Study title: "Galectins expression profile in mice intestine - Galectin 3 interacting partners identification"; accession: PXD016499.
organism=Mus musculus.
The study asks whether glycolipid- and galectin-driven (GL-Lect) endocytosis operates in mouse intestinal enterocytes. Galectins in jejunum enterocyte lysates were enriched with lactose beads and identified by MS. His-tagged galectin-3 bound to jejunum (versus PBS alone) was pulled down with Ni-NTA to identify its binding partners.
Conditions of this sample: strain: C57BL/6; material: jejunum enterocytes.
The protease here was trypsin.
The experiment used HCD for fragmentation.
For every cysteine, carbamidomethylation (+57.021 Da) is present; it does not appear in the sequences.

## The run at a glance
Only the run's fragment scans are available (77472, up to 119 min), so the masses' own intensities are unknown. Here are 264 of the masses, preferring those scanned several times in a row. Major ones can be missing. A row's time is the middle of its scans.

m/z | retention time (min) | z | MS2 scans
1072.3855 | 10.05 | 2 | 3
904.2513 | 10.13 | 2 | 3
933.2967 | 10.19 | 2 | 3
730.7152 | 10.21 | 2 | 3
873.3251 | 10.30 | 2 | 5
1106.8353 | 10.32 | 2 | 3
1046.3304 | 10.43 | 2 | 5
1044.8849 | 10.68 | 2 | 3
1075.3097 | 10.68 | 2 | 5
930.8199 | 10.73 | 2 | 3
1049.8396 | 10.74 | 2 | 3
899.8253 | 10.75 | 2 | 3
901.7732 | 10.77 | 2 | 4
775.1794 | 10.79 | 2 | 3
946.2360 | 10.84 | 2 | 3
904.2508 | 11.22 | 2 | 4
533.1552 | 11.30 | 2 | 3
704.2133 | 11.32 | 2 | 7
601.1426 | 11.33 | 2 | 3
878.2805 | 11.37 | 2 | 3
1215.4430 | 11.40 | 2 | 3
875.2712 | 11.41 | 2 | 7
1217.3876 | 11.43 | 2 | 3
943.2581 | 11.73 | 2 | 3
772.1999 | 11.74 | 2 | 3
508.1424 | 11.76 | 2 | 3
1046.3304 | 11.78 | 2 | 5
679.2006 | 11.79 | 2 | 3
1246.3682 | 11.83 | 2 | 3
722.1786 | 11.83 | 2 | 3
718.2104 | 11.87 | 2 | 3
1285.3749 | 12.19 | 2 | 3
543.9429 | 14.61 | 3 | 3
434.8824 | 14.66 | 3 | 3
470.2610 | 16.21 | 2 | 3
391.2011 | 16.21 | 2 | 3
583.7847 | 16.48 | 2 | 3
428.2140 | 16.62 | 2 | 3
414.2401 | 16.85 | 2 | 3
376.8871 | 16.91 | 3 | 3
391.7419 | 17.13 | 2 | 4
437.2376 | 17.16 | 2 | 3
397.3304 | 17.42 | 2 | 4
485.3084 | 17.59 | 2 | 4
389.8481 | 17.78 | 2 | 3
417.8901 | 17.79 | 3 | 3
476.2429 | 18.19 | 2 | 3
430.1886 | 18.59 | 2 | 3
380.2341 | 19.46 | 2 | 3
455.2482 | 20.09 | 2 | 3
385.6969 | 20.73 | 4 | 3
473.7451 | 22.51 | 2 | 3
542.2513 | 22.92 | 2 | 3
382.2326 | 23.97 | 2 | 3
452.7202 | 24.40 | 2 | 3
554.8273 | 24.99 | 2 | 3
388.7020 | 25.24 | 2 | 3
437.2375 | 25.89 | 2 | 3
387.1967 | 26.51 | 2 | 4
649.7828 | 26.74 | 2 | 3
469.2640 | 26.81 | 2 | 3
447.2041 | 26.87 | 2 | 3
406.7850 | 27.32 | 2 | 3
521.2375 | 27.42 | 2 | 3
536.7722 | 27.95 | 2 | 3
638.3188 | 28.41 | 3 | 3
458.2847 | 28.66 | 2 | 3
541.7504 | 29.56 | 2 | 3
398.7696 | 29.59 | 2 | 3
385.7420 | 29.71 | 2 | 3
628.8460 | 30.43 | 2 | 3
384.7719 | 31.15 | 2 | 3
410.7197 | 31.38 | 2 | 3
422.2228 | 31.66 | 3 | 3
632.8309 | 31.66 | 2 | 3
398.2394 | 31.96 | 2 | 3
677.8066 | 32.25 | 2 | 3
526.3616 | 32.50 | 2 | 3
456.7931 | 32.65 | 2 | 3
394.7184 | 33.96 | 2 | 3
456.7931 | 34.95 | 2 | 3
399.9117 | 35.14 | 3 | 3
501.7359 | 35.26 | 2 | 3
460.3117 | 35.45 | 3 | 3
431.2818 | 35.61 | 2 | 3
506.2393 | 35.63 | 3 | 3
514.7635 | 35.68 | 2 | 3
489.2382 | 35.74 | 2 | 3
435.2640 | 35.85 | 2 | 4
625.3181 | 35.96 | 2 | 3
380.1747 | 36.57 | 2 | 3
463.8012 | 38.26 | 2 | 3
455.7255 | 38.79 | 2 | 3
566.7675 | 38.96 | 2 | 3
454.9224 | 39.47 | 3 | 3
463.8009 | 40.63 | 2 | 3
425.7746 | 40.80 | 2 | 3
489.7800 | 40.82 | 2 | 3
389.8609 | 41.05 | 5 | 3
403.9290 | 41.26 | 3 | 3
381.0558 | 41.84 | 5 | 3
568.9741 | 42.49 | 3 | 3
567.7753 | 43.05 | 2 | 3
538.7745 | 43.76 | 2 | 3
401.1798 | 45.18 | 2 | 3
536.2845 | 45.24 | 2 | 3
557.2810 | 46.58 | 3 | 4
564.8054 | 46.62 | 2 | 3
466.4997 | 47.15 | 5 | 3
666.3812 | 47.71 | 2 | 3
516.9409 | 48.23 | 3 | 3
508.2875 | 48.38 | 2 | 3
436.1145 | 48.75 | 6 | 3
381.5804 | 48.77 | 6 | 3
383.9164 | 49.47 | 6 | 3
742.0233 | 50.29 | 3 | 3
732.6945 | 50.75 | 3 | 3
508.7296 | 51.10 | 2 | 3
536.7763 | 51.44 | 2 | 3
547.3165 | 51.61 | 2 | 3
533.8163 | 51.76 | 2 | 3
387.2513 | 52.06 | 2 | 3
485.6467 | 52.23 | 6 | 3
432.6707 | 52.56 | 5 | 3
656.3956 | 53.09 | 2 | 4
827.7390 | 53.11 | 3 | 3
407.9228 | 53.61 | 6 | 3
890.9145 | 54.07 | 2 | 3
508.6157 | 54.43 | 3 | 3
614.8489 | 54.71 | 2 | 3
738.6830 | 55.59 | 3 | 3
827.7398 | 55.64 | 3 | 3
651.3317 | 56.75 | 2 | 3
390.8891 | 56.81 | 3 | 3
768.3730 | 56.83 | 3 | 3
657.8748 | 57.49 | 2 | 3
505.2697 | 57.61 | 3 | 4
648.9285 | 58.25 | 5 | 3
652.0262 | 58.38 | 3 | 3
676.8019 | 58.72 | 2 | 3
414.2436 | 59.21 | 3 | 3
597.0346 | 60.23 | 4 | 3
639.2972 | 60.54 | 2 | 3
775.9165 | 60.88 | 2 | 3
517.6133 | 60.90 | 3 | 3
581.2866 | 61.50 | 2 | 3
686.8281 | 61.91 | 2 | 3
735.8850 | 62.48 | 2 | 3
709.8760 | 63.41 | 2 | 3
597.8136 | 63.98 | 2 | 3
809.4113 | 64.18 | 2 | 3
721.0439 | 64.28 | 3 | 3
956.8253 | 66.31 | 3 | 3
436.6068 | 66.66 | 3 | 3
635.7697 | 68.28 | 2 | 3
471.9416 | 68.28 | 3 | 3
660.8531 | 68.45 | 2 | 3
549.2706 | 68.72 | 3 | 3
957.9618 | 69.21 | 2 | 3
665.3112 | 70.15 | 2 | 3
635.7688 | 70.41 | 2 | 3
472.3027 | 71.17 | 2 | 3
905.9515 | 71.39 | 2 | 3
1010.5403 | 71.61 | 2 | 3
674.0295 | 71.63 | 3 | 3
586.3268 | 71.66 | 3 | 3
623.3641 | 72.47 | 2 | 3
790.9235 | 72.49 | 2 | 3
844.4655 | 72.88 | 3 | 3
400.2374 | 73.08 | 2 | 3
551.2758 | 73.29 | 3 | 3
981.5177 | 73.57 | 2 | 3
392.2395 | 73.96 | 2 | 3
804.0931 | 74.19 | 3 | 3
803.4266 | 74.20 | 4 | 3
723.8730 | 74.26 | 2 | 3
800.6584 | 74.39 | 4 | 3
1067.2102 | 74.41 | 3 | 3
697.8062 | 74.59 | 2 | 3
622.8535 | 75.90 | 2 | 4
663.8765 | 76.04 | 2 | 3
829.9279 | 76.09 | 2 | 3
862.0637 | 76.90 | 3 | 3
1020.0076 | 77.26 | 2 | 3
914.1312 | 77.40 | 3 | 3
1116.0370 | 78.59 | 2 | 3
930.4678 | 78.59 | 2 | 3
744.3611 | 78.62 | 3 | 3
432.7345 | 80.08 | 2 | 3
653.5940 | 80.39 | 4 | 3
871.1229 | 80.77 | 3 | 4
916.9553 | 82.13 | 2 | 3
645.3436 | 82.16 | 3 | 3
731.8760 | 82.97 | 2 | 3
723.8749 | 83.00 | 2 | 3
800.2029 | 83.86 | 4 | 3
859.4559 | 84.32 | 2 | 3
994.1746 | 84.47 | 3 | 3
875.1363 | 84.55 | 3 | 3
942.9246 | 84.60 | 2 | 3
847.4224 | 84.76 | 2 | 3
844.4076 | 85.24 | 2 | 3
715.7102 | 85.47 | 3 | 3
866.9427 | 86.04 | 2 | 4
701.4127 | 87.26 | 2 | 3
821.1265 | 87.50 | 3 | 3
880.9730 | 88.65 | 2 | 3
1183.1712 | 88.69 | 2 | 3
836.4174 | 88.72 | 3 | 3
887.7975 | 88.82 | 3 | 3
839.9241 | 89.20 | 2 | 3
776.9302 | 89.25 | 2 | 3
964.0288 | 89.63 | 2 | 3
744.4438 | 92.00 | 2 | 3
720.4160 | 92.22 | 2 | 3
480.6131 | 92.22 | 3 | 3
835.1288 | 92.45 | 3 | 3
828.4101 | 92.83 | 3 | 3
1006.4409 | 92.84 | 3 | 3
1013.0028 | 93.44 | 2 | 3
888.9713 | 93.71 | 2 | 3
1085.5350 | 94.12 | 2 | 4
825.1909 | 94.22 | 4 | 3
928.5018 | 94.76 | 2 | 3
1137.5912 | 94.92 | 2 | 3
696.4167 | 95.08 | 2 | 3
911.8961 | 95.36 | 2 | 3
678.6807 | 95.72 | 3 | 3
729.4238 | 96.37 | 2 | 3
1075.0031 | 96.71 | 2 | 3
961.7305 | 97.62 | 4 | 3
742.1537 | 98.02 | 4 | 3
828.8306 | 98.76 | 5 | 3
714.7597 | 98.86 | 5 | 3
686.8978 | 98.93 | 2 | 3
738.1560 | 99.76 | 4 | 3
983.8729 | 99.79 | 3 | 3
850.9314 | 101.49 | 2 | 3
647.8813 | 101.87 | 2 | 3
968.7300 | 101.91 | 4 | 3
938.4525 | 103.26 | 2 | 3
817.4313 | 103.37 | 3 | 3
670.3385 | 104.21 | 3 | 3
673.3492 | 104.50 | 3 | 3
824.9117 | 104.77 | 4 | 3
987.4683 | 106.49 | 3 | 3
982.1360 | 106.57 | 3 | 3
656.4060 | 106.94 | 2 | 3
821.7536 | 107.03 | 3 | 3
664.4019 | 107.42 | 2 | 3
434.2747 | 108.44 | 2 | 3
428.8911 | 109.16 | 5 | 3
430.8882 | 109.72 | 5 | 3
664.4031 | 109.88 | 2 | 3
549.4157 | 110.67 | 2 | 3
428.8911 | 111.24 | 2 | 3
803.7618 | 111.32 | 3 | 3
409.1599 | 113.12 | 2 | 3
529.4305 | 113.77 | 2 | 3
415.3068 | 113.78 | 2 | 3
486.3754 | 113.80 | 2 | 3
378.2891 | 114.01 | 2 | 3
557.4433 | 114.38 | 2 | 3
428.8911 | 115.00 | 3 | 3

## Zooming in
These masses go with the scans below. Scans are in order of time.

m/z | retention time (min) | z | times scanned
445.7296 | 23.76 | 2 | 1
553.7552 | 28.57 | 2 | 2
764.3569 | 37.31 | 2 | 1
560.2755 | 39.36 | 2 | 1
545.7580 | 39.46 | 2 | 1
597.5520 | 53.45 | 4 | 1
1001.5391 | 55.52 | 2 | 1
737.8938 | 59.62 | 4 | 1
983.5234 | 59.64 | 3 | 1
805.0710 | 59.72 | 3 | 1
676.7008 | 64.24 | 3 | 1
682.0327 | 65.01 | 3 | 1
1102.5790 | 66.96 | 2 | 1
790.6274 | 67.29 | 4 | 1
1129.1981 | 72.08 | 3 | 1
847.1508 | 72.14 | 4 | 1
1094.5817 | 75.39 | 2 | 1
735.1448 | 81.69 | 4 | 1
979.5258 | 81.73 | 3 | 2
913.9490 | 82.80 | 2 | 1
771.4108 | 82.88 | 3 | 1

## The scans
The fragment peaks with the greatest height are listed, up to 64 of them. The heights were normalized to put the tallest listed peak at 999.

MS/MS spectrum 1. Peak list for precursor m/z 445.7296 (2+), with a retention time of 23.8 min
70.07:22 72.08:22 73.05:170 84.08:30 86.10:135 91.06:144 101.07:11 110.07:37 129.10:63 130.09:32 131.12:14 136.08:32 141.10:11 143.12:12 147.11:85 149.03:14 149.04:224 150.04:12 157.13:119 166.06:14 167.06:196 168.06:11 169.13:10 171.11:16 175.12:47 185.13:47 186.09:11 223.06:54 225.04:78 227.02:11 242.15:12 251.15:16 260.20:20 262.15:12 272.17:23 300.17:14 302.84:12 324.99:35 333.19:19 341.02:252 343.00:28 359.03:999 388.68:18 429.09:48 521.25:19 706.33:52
Peak annotations: 175.12: y1 | 262.15: y2 | 521.25: y4 | 706.33: y6 | 185.13: b2 | 242.15: b3 | 157.13: a2 | 72.08: immonium V | 86.10: immonium L/I | 101.07: immonium Q
First choice: ALGQCVSR
Match probability: 0.90
Other contenders: none found

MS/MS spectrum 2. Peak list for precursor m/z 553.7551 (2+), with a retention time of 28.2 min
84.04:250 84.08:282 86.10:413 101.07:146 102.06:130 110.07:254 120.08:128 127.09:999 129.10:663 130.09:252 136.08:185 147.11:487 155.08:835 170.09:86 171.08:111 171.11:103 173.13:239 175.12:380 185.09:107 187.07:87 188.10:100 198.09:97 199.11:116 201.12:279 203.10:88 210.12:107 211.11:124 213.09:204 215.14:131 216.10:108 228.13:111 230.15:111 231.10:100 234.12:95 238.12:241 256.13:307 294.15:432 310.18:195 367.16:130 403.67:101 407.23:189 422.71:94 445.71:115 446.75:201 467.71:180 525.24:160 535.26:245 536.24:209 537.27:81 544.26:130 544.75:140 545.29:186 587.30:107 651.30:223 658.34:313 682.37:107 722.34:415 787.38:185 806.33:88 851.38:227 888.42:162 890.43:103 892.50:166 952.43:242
Peak annotations: 147.11: y1 | 294.15: y2 | 407.23: y3 | 651.30: y5 | 722.34: y6 | 851.38: y7 | 952.43: y8 | 525.24: y9++ | 155.08: b2 | 256.13: b3 | 129.10: y1-H2O | 130.09: y1-NH3 | 230.15: y2-CH4SO | 587.30: y5-CH4SO | 658.34: y6-CH4SO | 787.38: y7-CH4SO | 888.42: y8-CH4SO | 467.71: y8-H2O++ | 238.12: b3-H2O | 367.16: b4-H2O | 127.09: a2 | 228.13: a3 | 544.75: precursor-H2O++ | 171.11: int PT-CO | 187.07: int AD | 199.11: int PT | 203.10: int TE-CO | 213.09: int TE-H2O | 231.10: int TE | 84.04: immonium E-H2O | 84.08: immonium K-NH3 | 86.10: immonium L/I | 102.06: immonium E
First choice: GPTEADELM(+15.99)K
Match probability: 0.99
Other contenders: none found

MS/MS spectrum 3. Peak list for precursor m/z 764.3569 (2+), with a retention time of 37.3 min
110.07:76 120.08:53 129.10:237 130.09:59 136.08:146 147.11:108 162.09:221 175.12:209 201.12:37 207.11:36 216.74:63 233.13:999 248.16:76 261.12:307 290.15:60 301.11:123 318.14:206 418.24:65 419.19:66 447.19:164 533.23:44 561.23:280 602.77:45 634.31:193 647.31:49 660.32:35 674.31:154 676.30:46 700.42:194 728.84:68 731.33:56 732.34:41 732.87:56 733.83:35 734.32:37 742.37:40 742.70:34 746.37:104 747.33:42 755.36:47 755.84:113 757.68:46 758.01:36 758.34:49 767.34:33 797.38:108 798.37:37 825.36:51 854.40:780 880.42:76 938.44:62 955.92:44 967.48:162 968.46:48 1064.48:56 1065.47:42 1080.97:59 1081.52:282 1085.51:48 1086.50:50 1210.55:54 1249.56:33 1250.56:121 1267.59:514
Peak annotations: 175.12: y1 | 290.15: y2 | 418.24: y3 | 634.31: y5 | 797.38: y6 | 854.40: y7 | 967.48: y8 | 1081.52: y9 | 1210.55: y10 | 1267.59: y11 | 261.12: b2 | 318.14: b3 | 447.19: b4 | 561.23: b5 | 674.31: b6 | 731.33: b7 | 419.19: y7-NH3++ | 1249.56: y11-H2O | 1250.56: y11-NH3 | 233.13: a2 | 533.23: a5 | 755.36: precursor-H2O++ | 755.84: precursor-NH3++ | 301.11: int GEN | 136.08: immonium Y
First choice: (+26.02)-AYGENIGYSEKDR
Match probability: 0.75
Other contenders: none found

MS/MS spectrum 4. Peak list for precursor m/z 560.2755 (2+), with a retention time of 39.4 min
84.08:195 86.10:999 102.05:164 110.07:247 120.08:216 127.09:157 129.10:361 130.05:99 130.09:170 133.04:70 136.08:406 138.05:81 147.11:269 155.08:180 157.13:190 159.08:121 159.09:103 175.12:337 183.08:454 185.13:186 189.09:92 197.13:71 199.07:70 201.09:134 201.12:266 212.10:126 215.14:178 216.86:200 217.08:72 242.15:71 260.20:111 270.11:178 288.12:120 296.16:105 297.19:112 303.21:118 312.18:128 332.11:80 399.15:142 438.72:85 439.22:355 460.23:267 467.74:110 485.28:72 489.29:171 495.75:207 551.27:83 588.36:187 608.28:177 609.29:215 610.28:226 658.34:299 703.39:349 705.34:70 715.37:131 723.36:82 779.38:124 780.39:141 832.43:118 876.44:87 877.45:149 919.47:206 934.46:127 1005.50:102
Peak annotations: 147.11: y1 | 303.21: y2 | 489.29: y3 | 588.36: y4 | 703.39: y5 | 832.43: y6 | 919.47: y7 | 460.23: y7++ | 495.75: y8++ | 130.05: b1 | 201.09: b2 | 288.12: b3 | 129.10: y1-H2O | 130.09: y1-NH3 | 183.08: b2-H2O | 270.11: b3-H2O | 399.15: b4-H2O | 102.05: a1 | 551.27: precursor-H2O++ | 332.11: int SED | 84.08: immonium K-NH3 | 159.09: immonium W
First choice: (+42.01)-SASEDVWRK
Match probability: 0.99
Other contenders: none found

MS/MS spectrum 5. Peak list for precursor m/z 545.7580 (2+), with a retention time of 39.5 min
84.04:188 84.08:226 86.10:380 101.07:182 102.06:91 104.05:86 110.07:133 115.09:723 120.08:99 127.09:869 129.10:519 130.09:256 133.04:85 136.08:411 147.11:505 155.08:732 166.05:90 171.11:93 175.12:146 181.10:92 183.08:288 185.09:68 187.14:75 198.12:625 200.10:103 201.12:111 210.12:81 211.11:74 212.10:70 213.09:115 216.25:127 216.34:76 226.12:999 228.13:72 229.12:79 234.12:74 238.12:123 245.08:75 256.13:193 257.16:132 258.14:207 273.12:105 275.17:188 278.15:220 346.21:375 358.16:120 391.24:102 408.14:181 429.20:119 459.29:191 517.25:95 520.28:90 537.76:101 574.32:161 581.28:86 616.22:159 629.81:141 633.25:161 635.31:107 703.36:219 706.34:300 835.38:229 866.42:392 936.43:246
Compared with scan 2, this peptide measures about 15.99 Da lighter. The peaks in common include that scan's b2, b3 and y1. Shifted by that mass: that scan's y2 to 278.15, y3 to 391.24, y5 to 635.31, y6 to 706.34, y7 to 835.38.
Peak annotations: 147.11: y1 | 278.15: y2 | 391.24: y3 | 520.28: y4 | 635.31: y5 | 706.34: y6 | 835.38: y7 | 936.43: y8 | 517.25: y9++ | 155.08: b2 | 256.13: b3 | 129.10: y1-H2O | 130.09: y1-NH3 | 238.12: b3-H2O | 127.09: a2 | 228.13: a3 | 358.16: int DEL | 429.20: int ADEL | 84.04: immonium E-H2O | 84.08: immonium K-NH3 | 86.10: immonium L/I | 102.06: immonium E | 104.05: immonium M
First choice: GPTEADELMK
Match probability: 0.99
Other contenders: none found

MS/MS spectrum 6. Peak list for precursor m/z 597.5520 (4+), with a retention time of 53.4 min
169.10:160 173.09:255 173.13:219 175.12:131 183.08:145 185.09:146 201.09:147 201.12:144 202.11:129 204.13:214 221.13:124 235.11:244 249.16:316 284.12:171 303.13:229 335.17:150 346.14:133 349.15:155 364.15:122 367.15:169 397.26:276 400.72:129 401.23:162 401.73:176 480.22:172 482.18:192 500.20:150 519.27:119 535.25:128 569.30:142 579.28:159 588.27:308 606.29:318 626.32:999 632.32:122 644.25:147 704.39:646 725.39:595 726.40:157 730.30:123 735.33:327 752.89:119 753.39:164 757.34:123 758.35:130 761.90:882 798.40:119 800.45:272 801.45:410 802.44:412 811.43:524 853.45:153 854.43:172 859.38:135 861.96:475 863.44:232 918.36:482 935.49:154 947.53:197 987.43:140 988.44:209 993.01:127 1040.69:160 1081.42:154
Peak annotations: 397.26: y3 | 569.30: y5 | 626.32: y6 | 725.39: y7 | 853.45: y8 | 704.39: y13++ | 761.90: y14++ | 811.43: y15++ | 861.96: y16++ | 935.49: y17++ | 993.01: y18++ | 753.39: y21+++ | 201.09: b2 | 752.89: y14-H2O++ | 183.08: b2-H2O | 284.12: b3-H2O | 500.20: b5-H2O | 173.09: a2 | 173.13: int TV-CO | 201.12: int TV | 346.14: int TDF-H2O | 364.15: int TDF
First choice: EATTDFTVDSRPLTQVGGDHIK
Match probability: 0.99
Other contenders: none found
Probable co-eluting peptide: AGDREDITEPAICALR, charge 3, m/z 596.29; its peaks: 175.12: y1 | 519.27: y4 | 757.34: b7 | 800.45: y7 | 987.43: b9

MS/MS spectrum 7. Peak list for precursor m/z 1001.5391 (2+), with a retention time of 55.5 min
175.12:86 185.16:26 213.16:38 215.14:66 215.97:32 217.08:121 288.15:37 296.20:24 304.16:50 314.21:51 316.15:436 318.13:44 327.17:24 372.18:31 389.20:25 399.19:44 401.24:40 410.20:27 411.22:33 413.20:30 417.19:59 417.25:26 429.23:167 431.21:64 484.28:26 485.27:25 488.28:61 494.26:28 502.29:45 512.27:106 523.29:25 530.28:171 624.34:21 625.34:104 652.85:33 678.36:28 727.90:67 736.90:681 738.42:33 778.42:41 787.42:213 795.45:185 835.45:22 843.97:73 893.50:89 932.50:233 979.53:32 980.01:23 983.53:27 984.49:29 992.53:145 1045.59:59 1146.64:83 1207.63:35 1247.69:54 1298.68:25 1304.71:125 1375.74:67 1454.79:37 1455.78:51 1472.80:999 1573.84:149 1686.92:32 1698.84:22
Peak annotations: 175.12: y1 | 304.16: y2 | 488.28: y4 | 625.34: y5 | 738.42: y6 | 795.45: y7 | 932.50: y8 | 1045.59: y9 | 1146.64: y10 | 1247.69: y11 | 624.34: y11++ | 1304.71: y12 | 652.85: y12++ | 1375.74: y13 | 1472.80: y14 | 736.90: y14++ | 1573.84: y15 | 787.42: y15++ | 1686.92: y16 | 843.97: y16++ | 893.50: y17++ | 217.08: b2 | 316.15: b3 | 429.23: b4 | 530.28: b5 | 1207.63: b12 | 778.42: y7-NH3 | 1454.79: y14-H2O | 1455.78: y14-NH3 | 727.90: y14-H2O++ | 835.45: y16-NH3++ | 411.22: b4-H2O | 512.27: b5-H2O | 288.15: a3 | 401.24: a4 | 502.29: a5 | 992.53: precursor-H2O++ | 185.16: int VL-CO | 213.16: int VL | 215.14: int LT | 296.20: int VLT-H2O | 314.21: int VLT | 327.17: int TPAG
First choice: TDVLTPAGTTIHGLHALER
Match probability: 0.99
Other contenders: none found

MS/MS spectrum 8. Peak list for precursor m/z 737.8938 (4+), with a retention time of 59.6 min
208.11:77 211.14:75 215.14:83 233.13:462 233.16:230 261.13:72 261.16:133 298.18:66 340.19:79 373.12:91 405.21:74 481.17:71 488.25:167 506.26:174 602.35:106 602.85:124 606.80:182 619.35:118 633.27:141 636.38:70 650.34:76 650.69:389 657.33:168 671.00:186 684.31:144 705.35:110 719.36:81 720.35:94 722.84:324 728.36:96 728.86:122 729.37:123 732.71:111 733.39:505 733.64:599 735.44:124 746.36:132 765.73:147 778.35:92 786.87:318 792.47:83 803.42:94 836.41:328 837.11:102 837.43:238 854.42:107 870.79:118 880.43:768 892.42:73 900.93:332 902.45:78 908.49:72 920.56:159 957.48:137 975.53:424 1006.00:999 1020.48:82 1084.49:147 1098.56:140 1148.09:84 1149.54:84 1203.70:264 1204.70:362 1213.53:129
Peak annotations: 606.80: y10++ | 657.33: y11++ | 722.84: y12++ | 786.87: y13++ | 836.41: y14++ | 900.93: y15++ | 957.48: y16++ | 1006.00: y17++ | 671.00: y17+++ | 1098.56: y19++ | 732.71: y19+++ | 1148.09: y20++ | 765.73: y20+++ | 803.42: y21+++ | 837.11: y22+++ | 870.79: y23+++ | 908.49: y24+++ | 892.42: y15-NH3++ | 208.11: b2-H2O | 735.44: b7-H2O | 733.39: precursor-H2O++++ | 733.64: precursor-NH3++++ | 211.14: int PI | 215.14: int IT | 340.19: int PIE
First choice: QPITTIVGKPIEVQMTPQPSREEVDR
Match probability: 0.99
Other contenders: none found

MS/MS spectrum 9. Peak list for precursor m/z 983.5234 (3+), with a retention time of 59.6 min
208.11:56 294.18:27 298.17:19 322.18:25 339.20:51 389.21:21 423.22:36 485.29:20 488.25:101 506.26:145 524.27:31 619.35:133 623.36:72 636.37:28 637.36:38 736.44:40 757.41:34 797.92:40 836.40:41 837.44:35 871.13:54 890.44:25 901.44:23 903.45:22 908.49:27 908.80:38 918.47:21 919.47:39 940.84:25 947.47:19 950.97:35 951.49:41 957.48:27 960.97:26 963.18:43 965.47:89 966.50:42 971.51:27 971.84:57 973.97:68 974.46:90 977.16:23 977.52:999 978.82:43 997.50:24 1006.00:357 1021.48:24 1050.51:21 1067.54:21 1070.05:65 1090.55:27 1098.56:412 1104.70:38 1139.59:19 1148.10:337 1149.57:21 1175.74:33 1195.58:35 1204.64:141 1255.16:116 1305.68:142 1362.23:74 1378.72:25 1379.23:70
Same neutral mass as scan 8, in a different charge state and at about the same time. The peaks in common include that scan's y14++, y16++, y17++, y19++, y20++ and y24+++.
Peak annotations: 389.21: y3 | 890.44: y7 | 836.40: y14++ | 957.48: y16++ | 1006.00: y17++ | 1070.05: y18++ | 1098.56: y19++ | 1148.10: y20++ | 1204.64: y21++ | 1255.16: y22++ | 1305.68: y23++ | 1362.23: y24++ | 908.49: y24+++ | 940.84: y25+++ | 339.20: b3 | 1195.58: y10-NH3 | 1139.59: y20-NH3++ | 208.11: b2-H2O | 322.18: b3-NH3 | 423.22: b4-NH3 | 524.27: b5-NH3 | 636.37: b6-H2O | 637.36: b6-NH3 | 1378.72: b25-H2O++ | 977.52: precursor-H2O+++ | 1379.23: b25-H2O++ isotope
First choice: QPITTIVGKPIEVQMTPQPSREEVDR
Match probability: 0.90
Other contenders: none found

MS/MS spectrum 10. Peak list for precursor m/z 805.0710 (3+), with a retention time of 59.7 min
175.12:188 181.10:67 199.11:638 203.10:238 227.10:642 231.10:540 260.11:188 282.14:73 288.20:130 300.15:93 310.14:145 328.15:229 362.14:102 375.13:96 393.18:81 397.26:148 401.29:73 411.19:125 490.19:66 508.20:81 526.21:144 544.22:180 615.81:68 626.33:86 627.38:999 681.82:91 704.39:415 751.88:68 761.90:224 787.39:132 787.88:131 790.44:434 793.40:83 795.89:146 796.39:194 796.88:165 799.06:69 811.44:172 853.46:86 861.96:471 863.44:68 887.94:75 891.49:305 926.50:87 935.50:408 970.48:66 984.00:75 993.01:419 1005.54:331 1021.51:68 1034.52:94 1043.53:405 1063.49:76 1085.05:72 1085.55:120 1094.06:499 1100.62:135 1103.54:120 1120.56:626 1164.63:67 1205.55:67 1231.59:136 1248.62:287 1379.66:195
Compared with scan 6, this peptide measures about 26.01 Da heavier. The peaks in common include scan 6's y6, y8, y13++, y14++, y15++, y16++, y17++ and y18++. Shifted by that mass: that scan's b2 to 227.10.
Peak annotations: 397.26: y3 | 626.33: y6 | 853.46: y8 | 704.39: y13++ | 761.90: y14++ | 811.44: y15++ | 861.96: y16++ | 935.50: y17++ | 993.01: y18++ | 1043.53: y19++ | 1094.06: y20++ | 227.10: b2 | 328.15: b3 | 544.22: b5 | 926.50: y17-H2O++ | 984.00: y18-H2O++ | 1034.52: y19-H2O++ | 1085.05: y20-H2O++ | 1085.55: y20-NH3++ | 1120.56: y21-H2O++ | 310.14: b3-H2O | 411.19: b4-H2O | 526.21: b5-H2O | 199.11: a2 | 300.15: a3 | 203.10: int TT
First choice: (+26.02)-EATTDFTVDSRPLTQVGGDHIK
Match probability: 0.85
Other contenders: none found

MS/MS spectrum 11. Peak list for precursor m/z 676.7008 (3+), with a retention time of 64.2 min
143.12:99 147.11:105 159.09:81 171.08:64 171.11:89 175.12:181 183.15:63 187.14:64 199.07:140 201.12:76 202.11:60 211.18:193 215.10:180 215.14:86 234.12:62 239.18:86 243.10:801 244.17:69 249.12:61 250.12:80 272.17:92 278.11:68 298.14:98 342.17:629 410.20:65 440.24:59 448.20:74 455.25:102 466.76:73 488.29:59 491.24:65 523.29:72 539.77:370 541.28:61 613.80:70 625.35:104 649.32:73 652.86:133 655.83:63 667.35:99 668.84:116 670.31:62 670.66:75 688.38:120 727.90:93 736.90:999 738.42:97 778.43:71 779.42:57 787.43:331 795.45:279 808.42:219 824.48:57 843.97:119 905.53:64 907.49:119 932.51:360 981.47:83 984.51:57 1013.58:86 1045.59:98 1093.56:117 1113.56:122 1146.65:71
Compared with scan 7, the neutral mass is about 26.02 Da heavier. The peaks in common include that scan's y7, y8, y9, y10, y12++, y14++, y15++ and y16++. Shifted by that mass: scan 7's b2 to 243.10, b3 to 342.17, b4 to 455.25.
Peak annotations: 175.12: y1 | 488.29: y4 | 625.35: y5 | 795.45: y7 | 932.51: y8 | 466.76: y8++ | 1045.59: y9 | 1146.65: y10 | 652.86: y12++ | 688.38: y13++ | 736.90: y14++ | 787.43: y15++ | 843.97: y16++ | 243.10: b2 | 342.17: b3 | 455.25: b4 | 778.43: y7-NH3 | 727.90: y14-H2O++ | 215.10: a2 | 143.12: int GL-CO | 171.11: int GL | 187.14: int LT-CO | 215.14: int LT
First choice: (+26.02)-TDVLTPAGTTIHGLHALER
Match probability: 0.85
Other contenders: none found

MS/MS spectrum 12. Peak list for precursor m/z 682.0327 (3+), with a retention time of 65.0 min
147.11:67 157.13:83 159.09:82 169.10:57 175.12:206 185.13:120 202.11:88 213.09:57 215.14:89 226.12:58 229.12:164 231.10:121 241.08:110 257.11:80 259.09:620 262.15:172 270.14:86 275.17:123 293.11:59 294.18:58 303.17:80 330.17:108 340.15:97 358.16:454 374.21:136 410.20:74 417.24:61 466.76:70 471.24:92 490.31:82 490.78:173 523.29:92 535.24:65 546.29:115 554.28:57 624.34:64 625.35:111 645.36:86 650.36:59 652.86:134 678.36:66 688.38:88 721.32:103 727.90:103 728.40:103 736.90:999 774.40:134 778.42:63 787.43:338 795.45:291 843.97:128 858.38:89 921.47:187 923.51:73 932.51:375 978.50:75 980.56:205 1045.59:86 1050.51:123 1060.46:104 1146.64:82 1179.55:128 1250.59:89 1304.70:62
Compared with scan 7, the neutral mass is about 42.01 Da heavier. The peaks in common include that scan's y9, y10, y11++, y12, y12++, y14++, y15++ and y16++. Moved by the same mass: scan 7's b2 to 259.09, b3 to 358.16, b4 to 471.24.
Peak annotations: 175.12: y1 | 417.24: y3 | 795.45: y7 | 932.51: y8 | 466.76: y8++ | 1045.59: y9 | 1146.64: y10 | 624.34: y11++ | 1304.70: y12 | 652.86: y12++ | 688.38: y13++ | 736.90: y14++ | 787.43: y15++ | 843.97: y16++ | 259.09: b2 | 358.16: b3 | 471.24: b4 | 778.42: y7-NH3 | 727.90: y14-H2O++ | 241.08: b2-H2O | 340.15: b3-H2O | 554.28: b5-H2O | 231.10: a2 | 330.17: a3 | 157.13: int AL-CO | 169.10: int PA | 185.13: int AL | 215.14: int LT | 226.12: int PAG | 270.14: int TPA | 728.40: y14-H2O++ isotope
First choice: (+42.01)-TDVLTPAGTTIHGLHALER
Match probability: 0.80
Other contenders: none found

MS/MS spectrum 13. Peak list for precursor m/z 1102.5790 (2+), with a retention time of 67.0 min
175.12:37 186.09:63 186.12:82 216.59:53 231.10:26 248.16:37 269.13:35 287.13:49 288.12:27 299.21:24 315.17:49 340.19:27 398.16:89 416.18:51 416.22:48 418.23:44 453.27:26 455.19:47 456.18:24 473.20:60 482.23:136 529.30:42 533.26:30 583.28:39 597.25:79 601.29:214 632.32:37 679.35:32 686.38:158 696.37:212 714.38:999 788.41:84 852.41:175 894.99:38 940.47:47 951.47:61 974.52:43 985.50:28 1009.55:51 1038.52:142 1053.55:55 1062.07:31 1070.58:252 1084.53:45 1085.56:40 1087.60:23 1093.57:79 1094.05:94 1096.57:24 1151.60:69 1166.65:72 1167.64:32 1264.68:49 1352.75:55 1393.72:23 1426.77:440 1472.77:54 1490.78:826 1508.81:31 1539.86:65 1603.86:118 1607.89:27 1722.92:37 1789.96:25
Peak annotations: 248.16: y2 | 482.23: y4 | 597.25: y5 | 852.41: y8 | 951.47: y9 | 1038.52: y10 | 1151.60: y11 | 1264.68: y12 | 1393.72: y13 | 1490.78: y14 | 1603.86: y15 | 894.99: y17++ | 186.09: b2 | 287.13: b3 | 416.18: b4 | 473.20: b5 | 601.29: b6 | 714.38: b7 | 940.47: b9 | 1053.55: b10 | 1166.65: b11 | 1352.75: b13 | 1508.81: b15 | 1607.89: b16 | 1722.92: b17 | 418.23: y4-CH4SO | 533.26: y5-CH4SO | 632.32: y6-CH4SO | 788.41: y8-CH4SO | 974.52: y10-CH4SO | 1087.60: y11-CH4SO | 1426.77: y14-CH4SO | 1472.77: y14-H2O | 1539.86: y15-CH4SO | 269.13: b3-H2O | 398.16: b4-H2O | 455.19: b5-H2O | 456.18: b5-NH3 | 583.28: b6-H2O | 696.37: b7-H2O | 686.38: a7 | 1070.58: precursor-CH4SO++ | 1093.57: precursor-H2O++ | 1094.05: precursor-NH3++ | 186.12: int GK | 231.10: int TE | 288.12: int TEG | 299.21: int GKI | 315.17: int EGK | 340.19: int IPE | 453.27: int IPEL
First choice: GQTEGKIPELLSVGVVDSM(+15.99)TK
Match probability: 0.99
Other contenders: none found

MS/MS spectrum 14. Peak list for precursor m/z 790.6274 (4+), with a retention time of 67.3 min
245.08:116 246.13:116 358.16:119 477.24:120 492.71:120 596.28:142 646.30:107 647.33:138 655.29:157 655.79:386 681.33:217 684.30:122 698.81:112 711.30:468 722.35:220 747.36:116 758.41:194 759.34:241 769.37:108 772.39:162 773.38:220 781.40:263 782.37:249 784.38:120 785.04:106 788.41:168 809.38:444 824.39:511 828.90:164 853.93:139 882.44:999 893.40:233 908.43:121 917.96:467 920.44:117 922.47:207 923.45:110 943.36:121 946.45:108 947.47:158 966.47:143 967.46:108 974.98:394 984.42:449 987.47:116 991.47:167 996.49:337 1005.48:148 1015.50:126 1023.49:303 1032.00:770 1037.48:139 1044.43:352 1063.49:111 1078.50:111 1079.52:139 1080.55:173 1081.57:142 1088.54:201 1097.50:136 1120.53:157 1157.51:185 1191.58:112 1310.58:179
Peak annotations: 477.24: y4 | 722.35: y7 | 809.38: y8 | 922.47: y9 | 788.41: y15++ | 853.93: y16++ | 882.44: y17++ | 917.96: y18++ | 974.98: y19++ | 1032.00: y20++ | 1088.54: y21++ | 596.28: b6 | 711.30: b7 | 824.39: b8 | 984.42: b9 | 492.71: b9++ | 1097.50: b10 | 698.81: b13++ | 784.38: b22+++ | 966.47: y19-NH3++ | 1023.49: y20-NH3++ | 1079.52: y21-H2O++
First choice: SQHSGVDICINNAGMARPDTLLSGSTSGWK
Match probability: 0.90
Other contenders: none found

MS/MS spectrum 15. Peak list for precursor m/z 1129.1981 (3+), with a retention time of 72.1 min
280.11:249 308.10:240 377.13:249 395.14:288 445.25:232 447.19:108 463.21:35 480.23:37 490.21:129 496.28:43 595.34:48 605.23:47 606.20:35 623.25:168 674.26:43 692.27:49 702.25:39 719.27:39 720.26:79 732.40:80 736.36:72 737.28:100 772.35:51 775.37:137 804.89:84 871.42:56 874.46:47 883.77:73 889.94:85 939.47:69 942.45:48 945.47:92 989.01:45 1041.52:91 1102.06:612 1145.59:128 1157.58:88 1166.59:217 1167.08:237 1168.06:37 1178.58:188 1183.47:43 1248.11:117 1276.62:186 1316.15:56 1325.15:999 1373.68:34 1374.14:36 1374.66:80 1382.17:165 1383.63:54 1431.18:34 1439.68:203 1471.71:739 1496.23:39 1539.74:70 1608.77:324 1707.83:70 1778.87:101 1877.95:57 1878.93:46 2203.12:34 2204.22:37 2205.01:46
Peak annotations: 445.25: y4 | 775.37: y8 | 945.47: y10 | 1145.59: y12 | 1374.66: y15 | 1471.71: y16 | 736.36: y16++ | 1608.77: y17 | 804.89: y17++ | 1707.83: y18 | 1778.87: y19 | 889.94: y19++ | 1877.95: y20 | 939.47: y20++ | 989.01: y21++ | 2203.12: y23 | 1102.06: y23++ | 1248.11: y25++ | 1276.62: y26++ | 1325.15: y27++ | 1382.17: y28++ | 1439.68: y29++ | 1496.23: y30++ | 1539.74: y31++ | 308.10: b2 | 395.14: b3 | 623.25: b5 | 737.28: b6 | 1183.47: b10 | 1157.58: y24-H2O++ | 1316.15: y27-H2O++ | 1431.18: y29-NH3++ | 377.13: b3-H2O | 490.21: b4-H2O | 605.23: b5-H2O | 720.26: b6-NH3 | 280.11: a2 | 447.19: int PGYE | 496.28: int PEVVA | 595.34: int PEVVAV
First choice: CFSIDNPGYEPEVVAVHPGGDTVAVGGTDGNVR
Match probability: 0.99
Other contenders: none found

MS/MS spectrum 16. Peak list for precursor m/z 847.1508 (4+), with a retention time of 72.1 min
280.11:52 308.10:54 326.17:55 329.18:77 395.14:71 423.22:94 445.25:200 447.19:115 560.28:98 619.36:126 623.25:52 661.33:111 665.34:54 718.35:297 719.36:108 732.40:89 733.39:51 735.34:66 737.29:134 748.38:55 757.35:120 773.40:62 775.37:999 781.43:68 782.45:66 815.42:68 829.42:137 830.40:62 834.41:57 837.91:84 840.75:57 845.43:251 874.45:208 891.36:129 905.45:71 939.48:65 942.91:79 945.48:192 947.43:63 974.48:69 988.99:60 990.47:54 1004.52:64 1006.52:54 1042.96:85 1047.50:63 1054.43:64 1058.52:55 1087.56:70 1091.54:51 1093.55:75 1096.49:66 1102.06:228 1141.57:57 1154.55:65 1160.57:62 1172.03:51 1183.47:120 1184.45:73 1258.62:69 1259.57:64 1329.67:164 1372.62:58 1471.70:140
Same neutral mass as scan 15, in a different charge state and at about the same time. Recurring here: that scan's b10, y4, y8, y10, y16, y20++, y21++ and y23++.
Peak annotations: 445.25: y4 | 560.28: y5 | 661.33: y6 | 718.35: y7 | 775.37: y8 | 874.45: y9 | 945.48: y10 | 1471.70: y16 | 939.48: y20++ | 988.99: y21++ | 1102.06: y23++ | 308.10: b2 | 395.14: b3 | 623.25: b5 | 737.29: b6 | 891.36: b8 | 1054.43: b9 | 1183.47: b10 | 757.35: y8-H2O | 845.43: y18-H2O++ | 1093.55: y23-NH3++ | 280.11: a2 | 326.17: int PEV | 447.19: int PGYE
First choice: CFSIDNPGYEPEVVAVHPGGDTVAVGGTDGNVR
Match probability: 0.99
Other contenders: none found

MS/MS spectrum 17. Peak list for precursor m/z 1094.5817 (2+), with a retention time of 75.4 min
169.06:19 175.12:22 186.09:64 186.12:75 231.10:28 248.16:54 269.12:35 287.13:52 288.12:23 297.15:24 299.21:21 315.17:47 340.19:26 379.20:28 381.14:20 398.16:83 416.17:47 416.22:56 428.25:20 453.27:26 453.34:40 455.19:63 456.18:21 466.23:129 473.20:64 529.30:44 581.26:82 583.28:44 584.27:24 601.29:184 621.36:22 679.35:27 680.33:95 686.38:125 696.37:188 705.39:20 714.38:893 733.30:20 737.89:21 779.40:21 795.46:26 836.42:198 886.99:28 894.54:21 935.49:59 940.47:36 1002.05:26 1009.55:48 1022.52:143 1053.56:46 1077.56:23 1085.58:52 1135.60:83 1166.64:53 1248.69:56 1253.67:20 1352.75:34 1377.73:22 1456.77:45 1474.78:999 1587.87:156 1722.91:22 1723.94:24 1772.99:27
Compared with scan 13, this peptide measures about 15.99 Da lighter. The peaks in common include that scan's b6, b7, b9, b10, b11, b13, b17 and y2. Shifted by that mass: scan 13's y4 to 466.23, y5 to 581.26, y8 to 836.42, y9 to 935.49, y10 to 1022.52.
Peak annotations: 248.16: y2 | 379.20: y3 | 466.23: y4 | 581.26: y5 | 680.33: y6 | 779.40: y7 | 836.42: y8 | 935.49: y9 | 1022.52: y10 | 1135.60: y11 | 1248.69: y12 | 1377.73: y13 | 1474.78: y14 | 737.89: y14++ | 1587.87: y15 | 1772.99: y17 | 886.99: y17++ | 1002.05: y19++ | 186.09: b2 | 287.13: b3 | 473.20: b5 | 601.29: b6 | 714.38: b7 | 940.47: b9 | 1053.56: b10 | 1166.64: b11 | 1253.67: b12 | 1352.75: b13 | 705.39: b14++ | 1722.91: b17 | 1456.77: y14-H2O | 169.06: b2-NH3 | 269.12: b3-H2O | 398.16: b4-H2O | 455.19: b5-H2O | 456.18: b5-NH3 | 583.28: b6-H2O | 584.27: b6-NH3 | 696.37: b7-H2O | 686.38: a7 | 1085.58: precursor-H2O++ | 186.12: int GK | 231.10: int TE | 288.12: int TEG | 297.15: int EGK-H2O | 299.21: int GKI | 315.17: int EGK | 340.19: int IPE | 416.22: int TEGK | 428.25: int EGKI | 453.27: int IPEL
First choice: GQTEGKIPELLSVGVVDSMTK
Match probability: 0.99
Other contenders: none found

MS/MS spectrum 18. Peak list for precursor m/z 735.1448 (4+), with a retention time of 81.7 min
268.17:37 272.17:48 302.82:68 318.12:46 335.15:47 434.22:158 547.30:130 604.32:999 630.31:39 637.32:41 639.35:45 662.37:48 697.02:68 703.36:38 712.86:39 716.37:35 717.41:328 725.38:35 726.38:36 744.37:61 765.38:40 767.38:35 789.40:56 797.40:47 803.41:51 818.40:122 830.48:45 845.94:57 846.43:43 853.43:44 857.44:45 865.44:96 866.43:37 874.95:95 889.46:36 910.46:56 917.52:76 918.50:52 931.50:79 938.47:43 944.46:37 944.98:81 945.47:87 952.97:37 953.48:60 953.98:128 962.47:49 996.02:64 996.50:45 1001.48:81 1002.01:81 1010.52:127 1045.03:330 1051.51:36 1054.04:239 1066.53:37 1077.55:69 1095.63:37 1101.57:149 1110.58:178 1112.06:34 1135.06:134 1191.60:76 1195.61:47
Peak annotations: 335.15: y2 | 434.22: y3 | 547.30: y4 | 604.32: y5 | 717.41: y6 | 917.52: y8 | 789.40: b14++ | 845.94: b15++ | 910.46: b16++ | 953.98: b17++ | 1010.52: b18++ | 1054.04: b19++ | 1110.58: b20++ | 318.12: y2-NH3 | 944.98: b17-H2O++ | 945.47: b17-NH3++ | 1002.01: b18-NH3++ | 1045.03: b19-H2O++ | 1101.57: b20-H2O++
First choice: ALEELAEGRKEDHVLESLSLLGLVCR with an M+1 precursor
Match probability: 0.90
Other contenders: none found

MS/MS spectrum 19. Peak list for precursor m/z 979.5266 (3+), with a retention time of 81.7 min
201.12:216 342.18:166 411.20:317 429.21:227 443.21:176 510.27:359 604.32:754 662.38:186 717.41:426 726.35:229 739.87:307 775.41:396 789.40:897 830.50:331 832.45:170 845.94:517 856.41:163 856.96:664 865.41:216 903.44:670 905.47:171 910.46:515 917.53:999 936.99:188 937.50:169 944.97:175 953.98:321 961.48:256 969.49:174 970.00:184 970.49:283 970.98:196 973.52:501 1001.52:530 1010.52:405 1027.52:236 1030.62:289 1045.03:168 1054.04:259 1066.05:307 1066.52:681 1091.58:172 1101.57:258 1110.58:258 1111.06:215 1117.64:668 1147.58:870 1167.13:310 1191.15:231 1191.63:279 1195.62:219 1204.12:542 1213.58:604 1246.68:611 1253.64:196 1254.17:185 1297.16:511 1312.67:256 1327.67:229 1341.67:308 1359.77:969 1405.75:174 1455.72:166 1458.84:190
Peak annotations: 604.32: y5 | 717.41: y6 | 830.50: y7 | 917.53: y8 | 1030.62: y9 | 1117.64: y10 | 1246.68: y11 | 1359.77: y12 | 1458.84: y13 | 1191.15: y21++ | 443.21: b4 | 1341.67: b12 | 739.87: b13++ | 789.40: b14++ | 845.94: b15++ | 910.46: b16++ | 953.98: b17++ | 1010.52: b18++ | 1054.04: b19++ | 1110.58: b20++ | 1167.13: b21++ | 1195.62: b22++ | 944.97: b17-H2O++ | 1001.52: b18-H2O++ | 1045.03: b19-H2O++ | 1101.57: b20-H2O++ | 973.52: precursor-H2O+++ | 201.12: int SL
First choice: ALEELAEGRKEDHVLESLSLLGLVCR
Match probability: 0.99
Other contenders: none found

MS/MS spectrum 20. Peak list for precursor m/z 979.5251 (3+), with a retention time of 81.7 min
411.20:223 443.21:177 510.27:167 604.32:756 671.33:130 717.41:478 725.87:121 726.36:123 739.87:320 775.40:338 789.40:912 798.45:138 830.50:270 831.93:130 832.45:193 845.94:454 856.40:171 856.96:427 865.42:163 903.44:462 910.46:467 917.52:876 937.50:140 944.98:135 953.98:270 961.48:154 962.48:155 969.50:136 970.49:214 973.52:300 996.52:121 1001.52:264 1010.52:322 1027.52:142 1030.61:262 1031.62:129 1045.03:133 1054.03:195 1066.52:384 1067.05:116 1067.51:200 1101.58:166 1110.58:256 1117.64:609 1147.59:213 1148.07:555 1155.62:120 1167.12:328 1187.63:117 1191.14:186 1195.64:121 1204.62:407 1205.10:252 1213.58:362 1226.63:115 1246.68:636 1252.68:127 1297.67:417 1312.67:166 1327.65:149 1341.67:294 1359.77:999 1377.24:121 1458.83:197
Same precursor as scan 19 and at about the same time. Shared peaks include that scan's y7, y8, y9, y10, y11, y12, y13 and y21++.
Peak annotations: 604.32: y5 | 717.41: y6 | 830.50: y7 | 917.52: y8 | 1030.61: y9 | 1117.64: y10 | 1246.68: y11 | 1359.77: y12 | 1458.83: y13 | 798.45: y14++ | 1155.62: y20++ | 1191.14: y21++ | 443.21: b4 | 969.50: b9 | 1226.63: b11 | 1341.67: b12 | 671.33: b12++ | 739.87: b13++ | 789.40: b14++ | 845.94: b15++ | 910.46: b16++ | 953.98: b17++ | 1010.52: b18++ | 1054.03: b19++ | 1110.58: b20++ | 1167.12: b21++ | 1195.64: b22++ | 944.98: b17-H2O++ | 1001.52: b18-H2O++ | 1045.03: b19-H2O++ | 1101.58: b20-H2O++ | 973.52: precursor-H2O+++
First choice: ALEELAEGRKEDHVLESLSLLGLVCR
Match probability: 0.99
Other contenders: none found

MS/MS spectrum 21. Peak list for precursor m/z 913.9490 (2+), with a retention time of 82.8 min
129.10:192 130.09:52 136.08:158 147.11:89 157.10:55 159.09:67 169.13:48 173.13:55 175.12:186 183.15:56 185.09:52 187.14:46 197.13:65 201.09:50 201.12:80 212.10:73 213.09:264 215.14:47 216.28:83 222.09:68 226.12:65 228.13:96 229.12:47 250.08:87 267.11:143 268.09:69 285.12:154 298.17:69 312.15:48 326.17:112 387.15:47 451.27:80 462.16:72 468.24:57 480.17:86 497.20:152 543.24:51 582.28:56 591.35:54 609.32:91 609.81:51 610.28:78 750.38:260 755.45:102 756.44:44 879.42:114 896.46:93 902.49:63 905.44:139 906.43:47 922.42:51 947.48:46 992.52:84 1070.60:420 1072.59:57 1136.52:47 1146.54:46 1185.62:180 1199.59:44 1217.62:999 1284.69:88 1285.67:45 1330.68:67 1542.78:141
Peak annotations: 175.12: y1 | 451.27: y3 | 750.38: y6 | 879.42: y7 | 992.52: y8 | 1217.62: y10 | 609.32: y10++ | 1542.78: y13 | 285.12: b2 | 497.20: b4 | 610.28: b5 | 267.11: b2-H2O | 268.09: b2-NH3 | 480.17: b4-NH3 | 905.44: precursor-NH3++ | 157.10: int PS-CO | 185.09: int PS | 201.12: int DI-CO | 212.10: int NP | 213.09: int PD | 226.12: int PQ | 229.12: int DI | 326.17: int PDI | 468.24: int PQLE | 136.08: immonium Y
First choice: (+42.01)-QNPDIPQLEPSDYLR
Match probability: 0.85
Other contenders: none found

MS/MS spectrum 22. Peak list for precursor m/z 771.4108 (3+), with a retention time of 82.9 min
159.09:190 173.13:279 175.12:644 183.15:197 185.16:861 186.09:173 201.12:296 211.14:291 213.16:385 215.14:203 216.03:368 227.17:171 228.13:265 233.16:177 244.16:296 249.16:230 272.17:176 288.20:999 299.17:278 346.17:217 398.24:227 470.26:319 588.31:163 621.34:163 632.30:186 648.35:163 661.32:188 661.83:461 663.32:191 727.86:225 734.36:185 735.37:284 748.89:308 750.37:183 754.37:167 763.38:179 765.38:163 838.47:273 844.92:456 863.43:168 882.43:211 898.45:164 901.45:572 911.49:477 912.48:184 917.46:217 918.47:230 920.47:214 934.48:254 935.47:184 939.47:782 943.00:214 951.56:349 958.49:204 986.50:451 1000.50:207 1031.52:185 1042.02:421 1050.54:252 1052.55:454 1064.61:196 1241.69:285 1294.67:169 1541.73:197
Peak annotations: 175.12: y1 | 288.20: y2 | 588.31: y5 | 735.37: y6 | 882.43: y7 | 939.47: y8 | 1052.55: y9 | 1294.67: y12 | 727.86: y13++ | 1541.73: y14 | 844.92: y15++ | 901.45: y16++ | 986.50: y18++ | 1050.54: y19++ | 213.16: b2 | 398.24: b4 | 1042.02: y19-NH3++ | 918.47: b17-NH3++ | 185.16: a2 | 186.09: int QG | 227.17: int IL | 228.13: int VQ | 299.17: int QGI
First choice: LVQGILFSCGGKIGFFQGDIR
Match probability: 0.99
Other contenders: none found

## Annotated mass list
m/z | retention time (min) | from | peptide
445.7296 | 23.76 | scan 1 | ALGQCVSR
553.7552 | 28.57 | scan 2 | GPTEADELM(+15.99)K
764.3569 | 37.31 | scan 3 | (+26.02)-AYGENIGYSEKDR (uncertain)
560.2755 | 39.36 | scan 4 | (+42.01)-SASEDVWRK
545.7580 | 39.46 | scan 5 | GPTEADELMK
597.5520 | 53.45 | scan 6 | EATTDFTVDSRPLTQVGGDHIK
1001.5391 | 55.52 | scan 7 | TDVLTPAGTTIHGLHALER
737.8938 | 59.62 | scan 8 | QPITTIVGKPIEVQMTPQPSREEVDR
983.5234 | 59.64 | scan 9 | QPITTIVGKPIEVQMTPQPSREEVDR
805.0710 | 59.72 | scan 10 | (+26.02)-EATTDFTVDSRPLTQVGGDHIK
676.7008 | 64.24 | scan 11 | (+26.02)-TDVLTPAGTTIHGLHALER
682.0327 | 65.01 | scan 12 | (+42.01)-TDVLTPAGTTIHGLHALER (uncertain)
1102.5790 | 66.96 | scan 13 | GQTEGKIPELLSVGVVDSM(+15.99)TK
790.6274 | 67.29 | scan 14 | SQHSGVDICINNAGMARPDTLLSGSTSGWK
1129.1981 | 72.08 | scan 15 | CFSIDNPGYEPEVVAVHPGGDTVAVGGTDGNVR
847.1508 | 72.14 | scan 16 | CFSIDNPGYEPEVVAVHPGGDTVAVGGTDGNVR
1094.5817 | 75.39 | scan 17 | GQTEGKIPELLSVGVVDSMTK
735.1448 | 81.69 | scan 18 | ALEELAEGRKEDHVLESLSLLGLVCR with an M+1 precursor
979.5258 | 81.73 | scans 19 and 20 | ALEELAEGRKEDHVLESLSLLGLVCR
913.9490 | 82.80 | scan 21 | (+42.01)-QNPDIPQLEPSDYLR
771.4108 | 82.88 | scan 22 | LVQGILFSCGGKIGFFQGDIR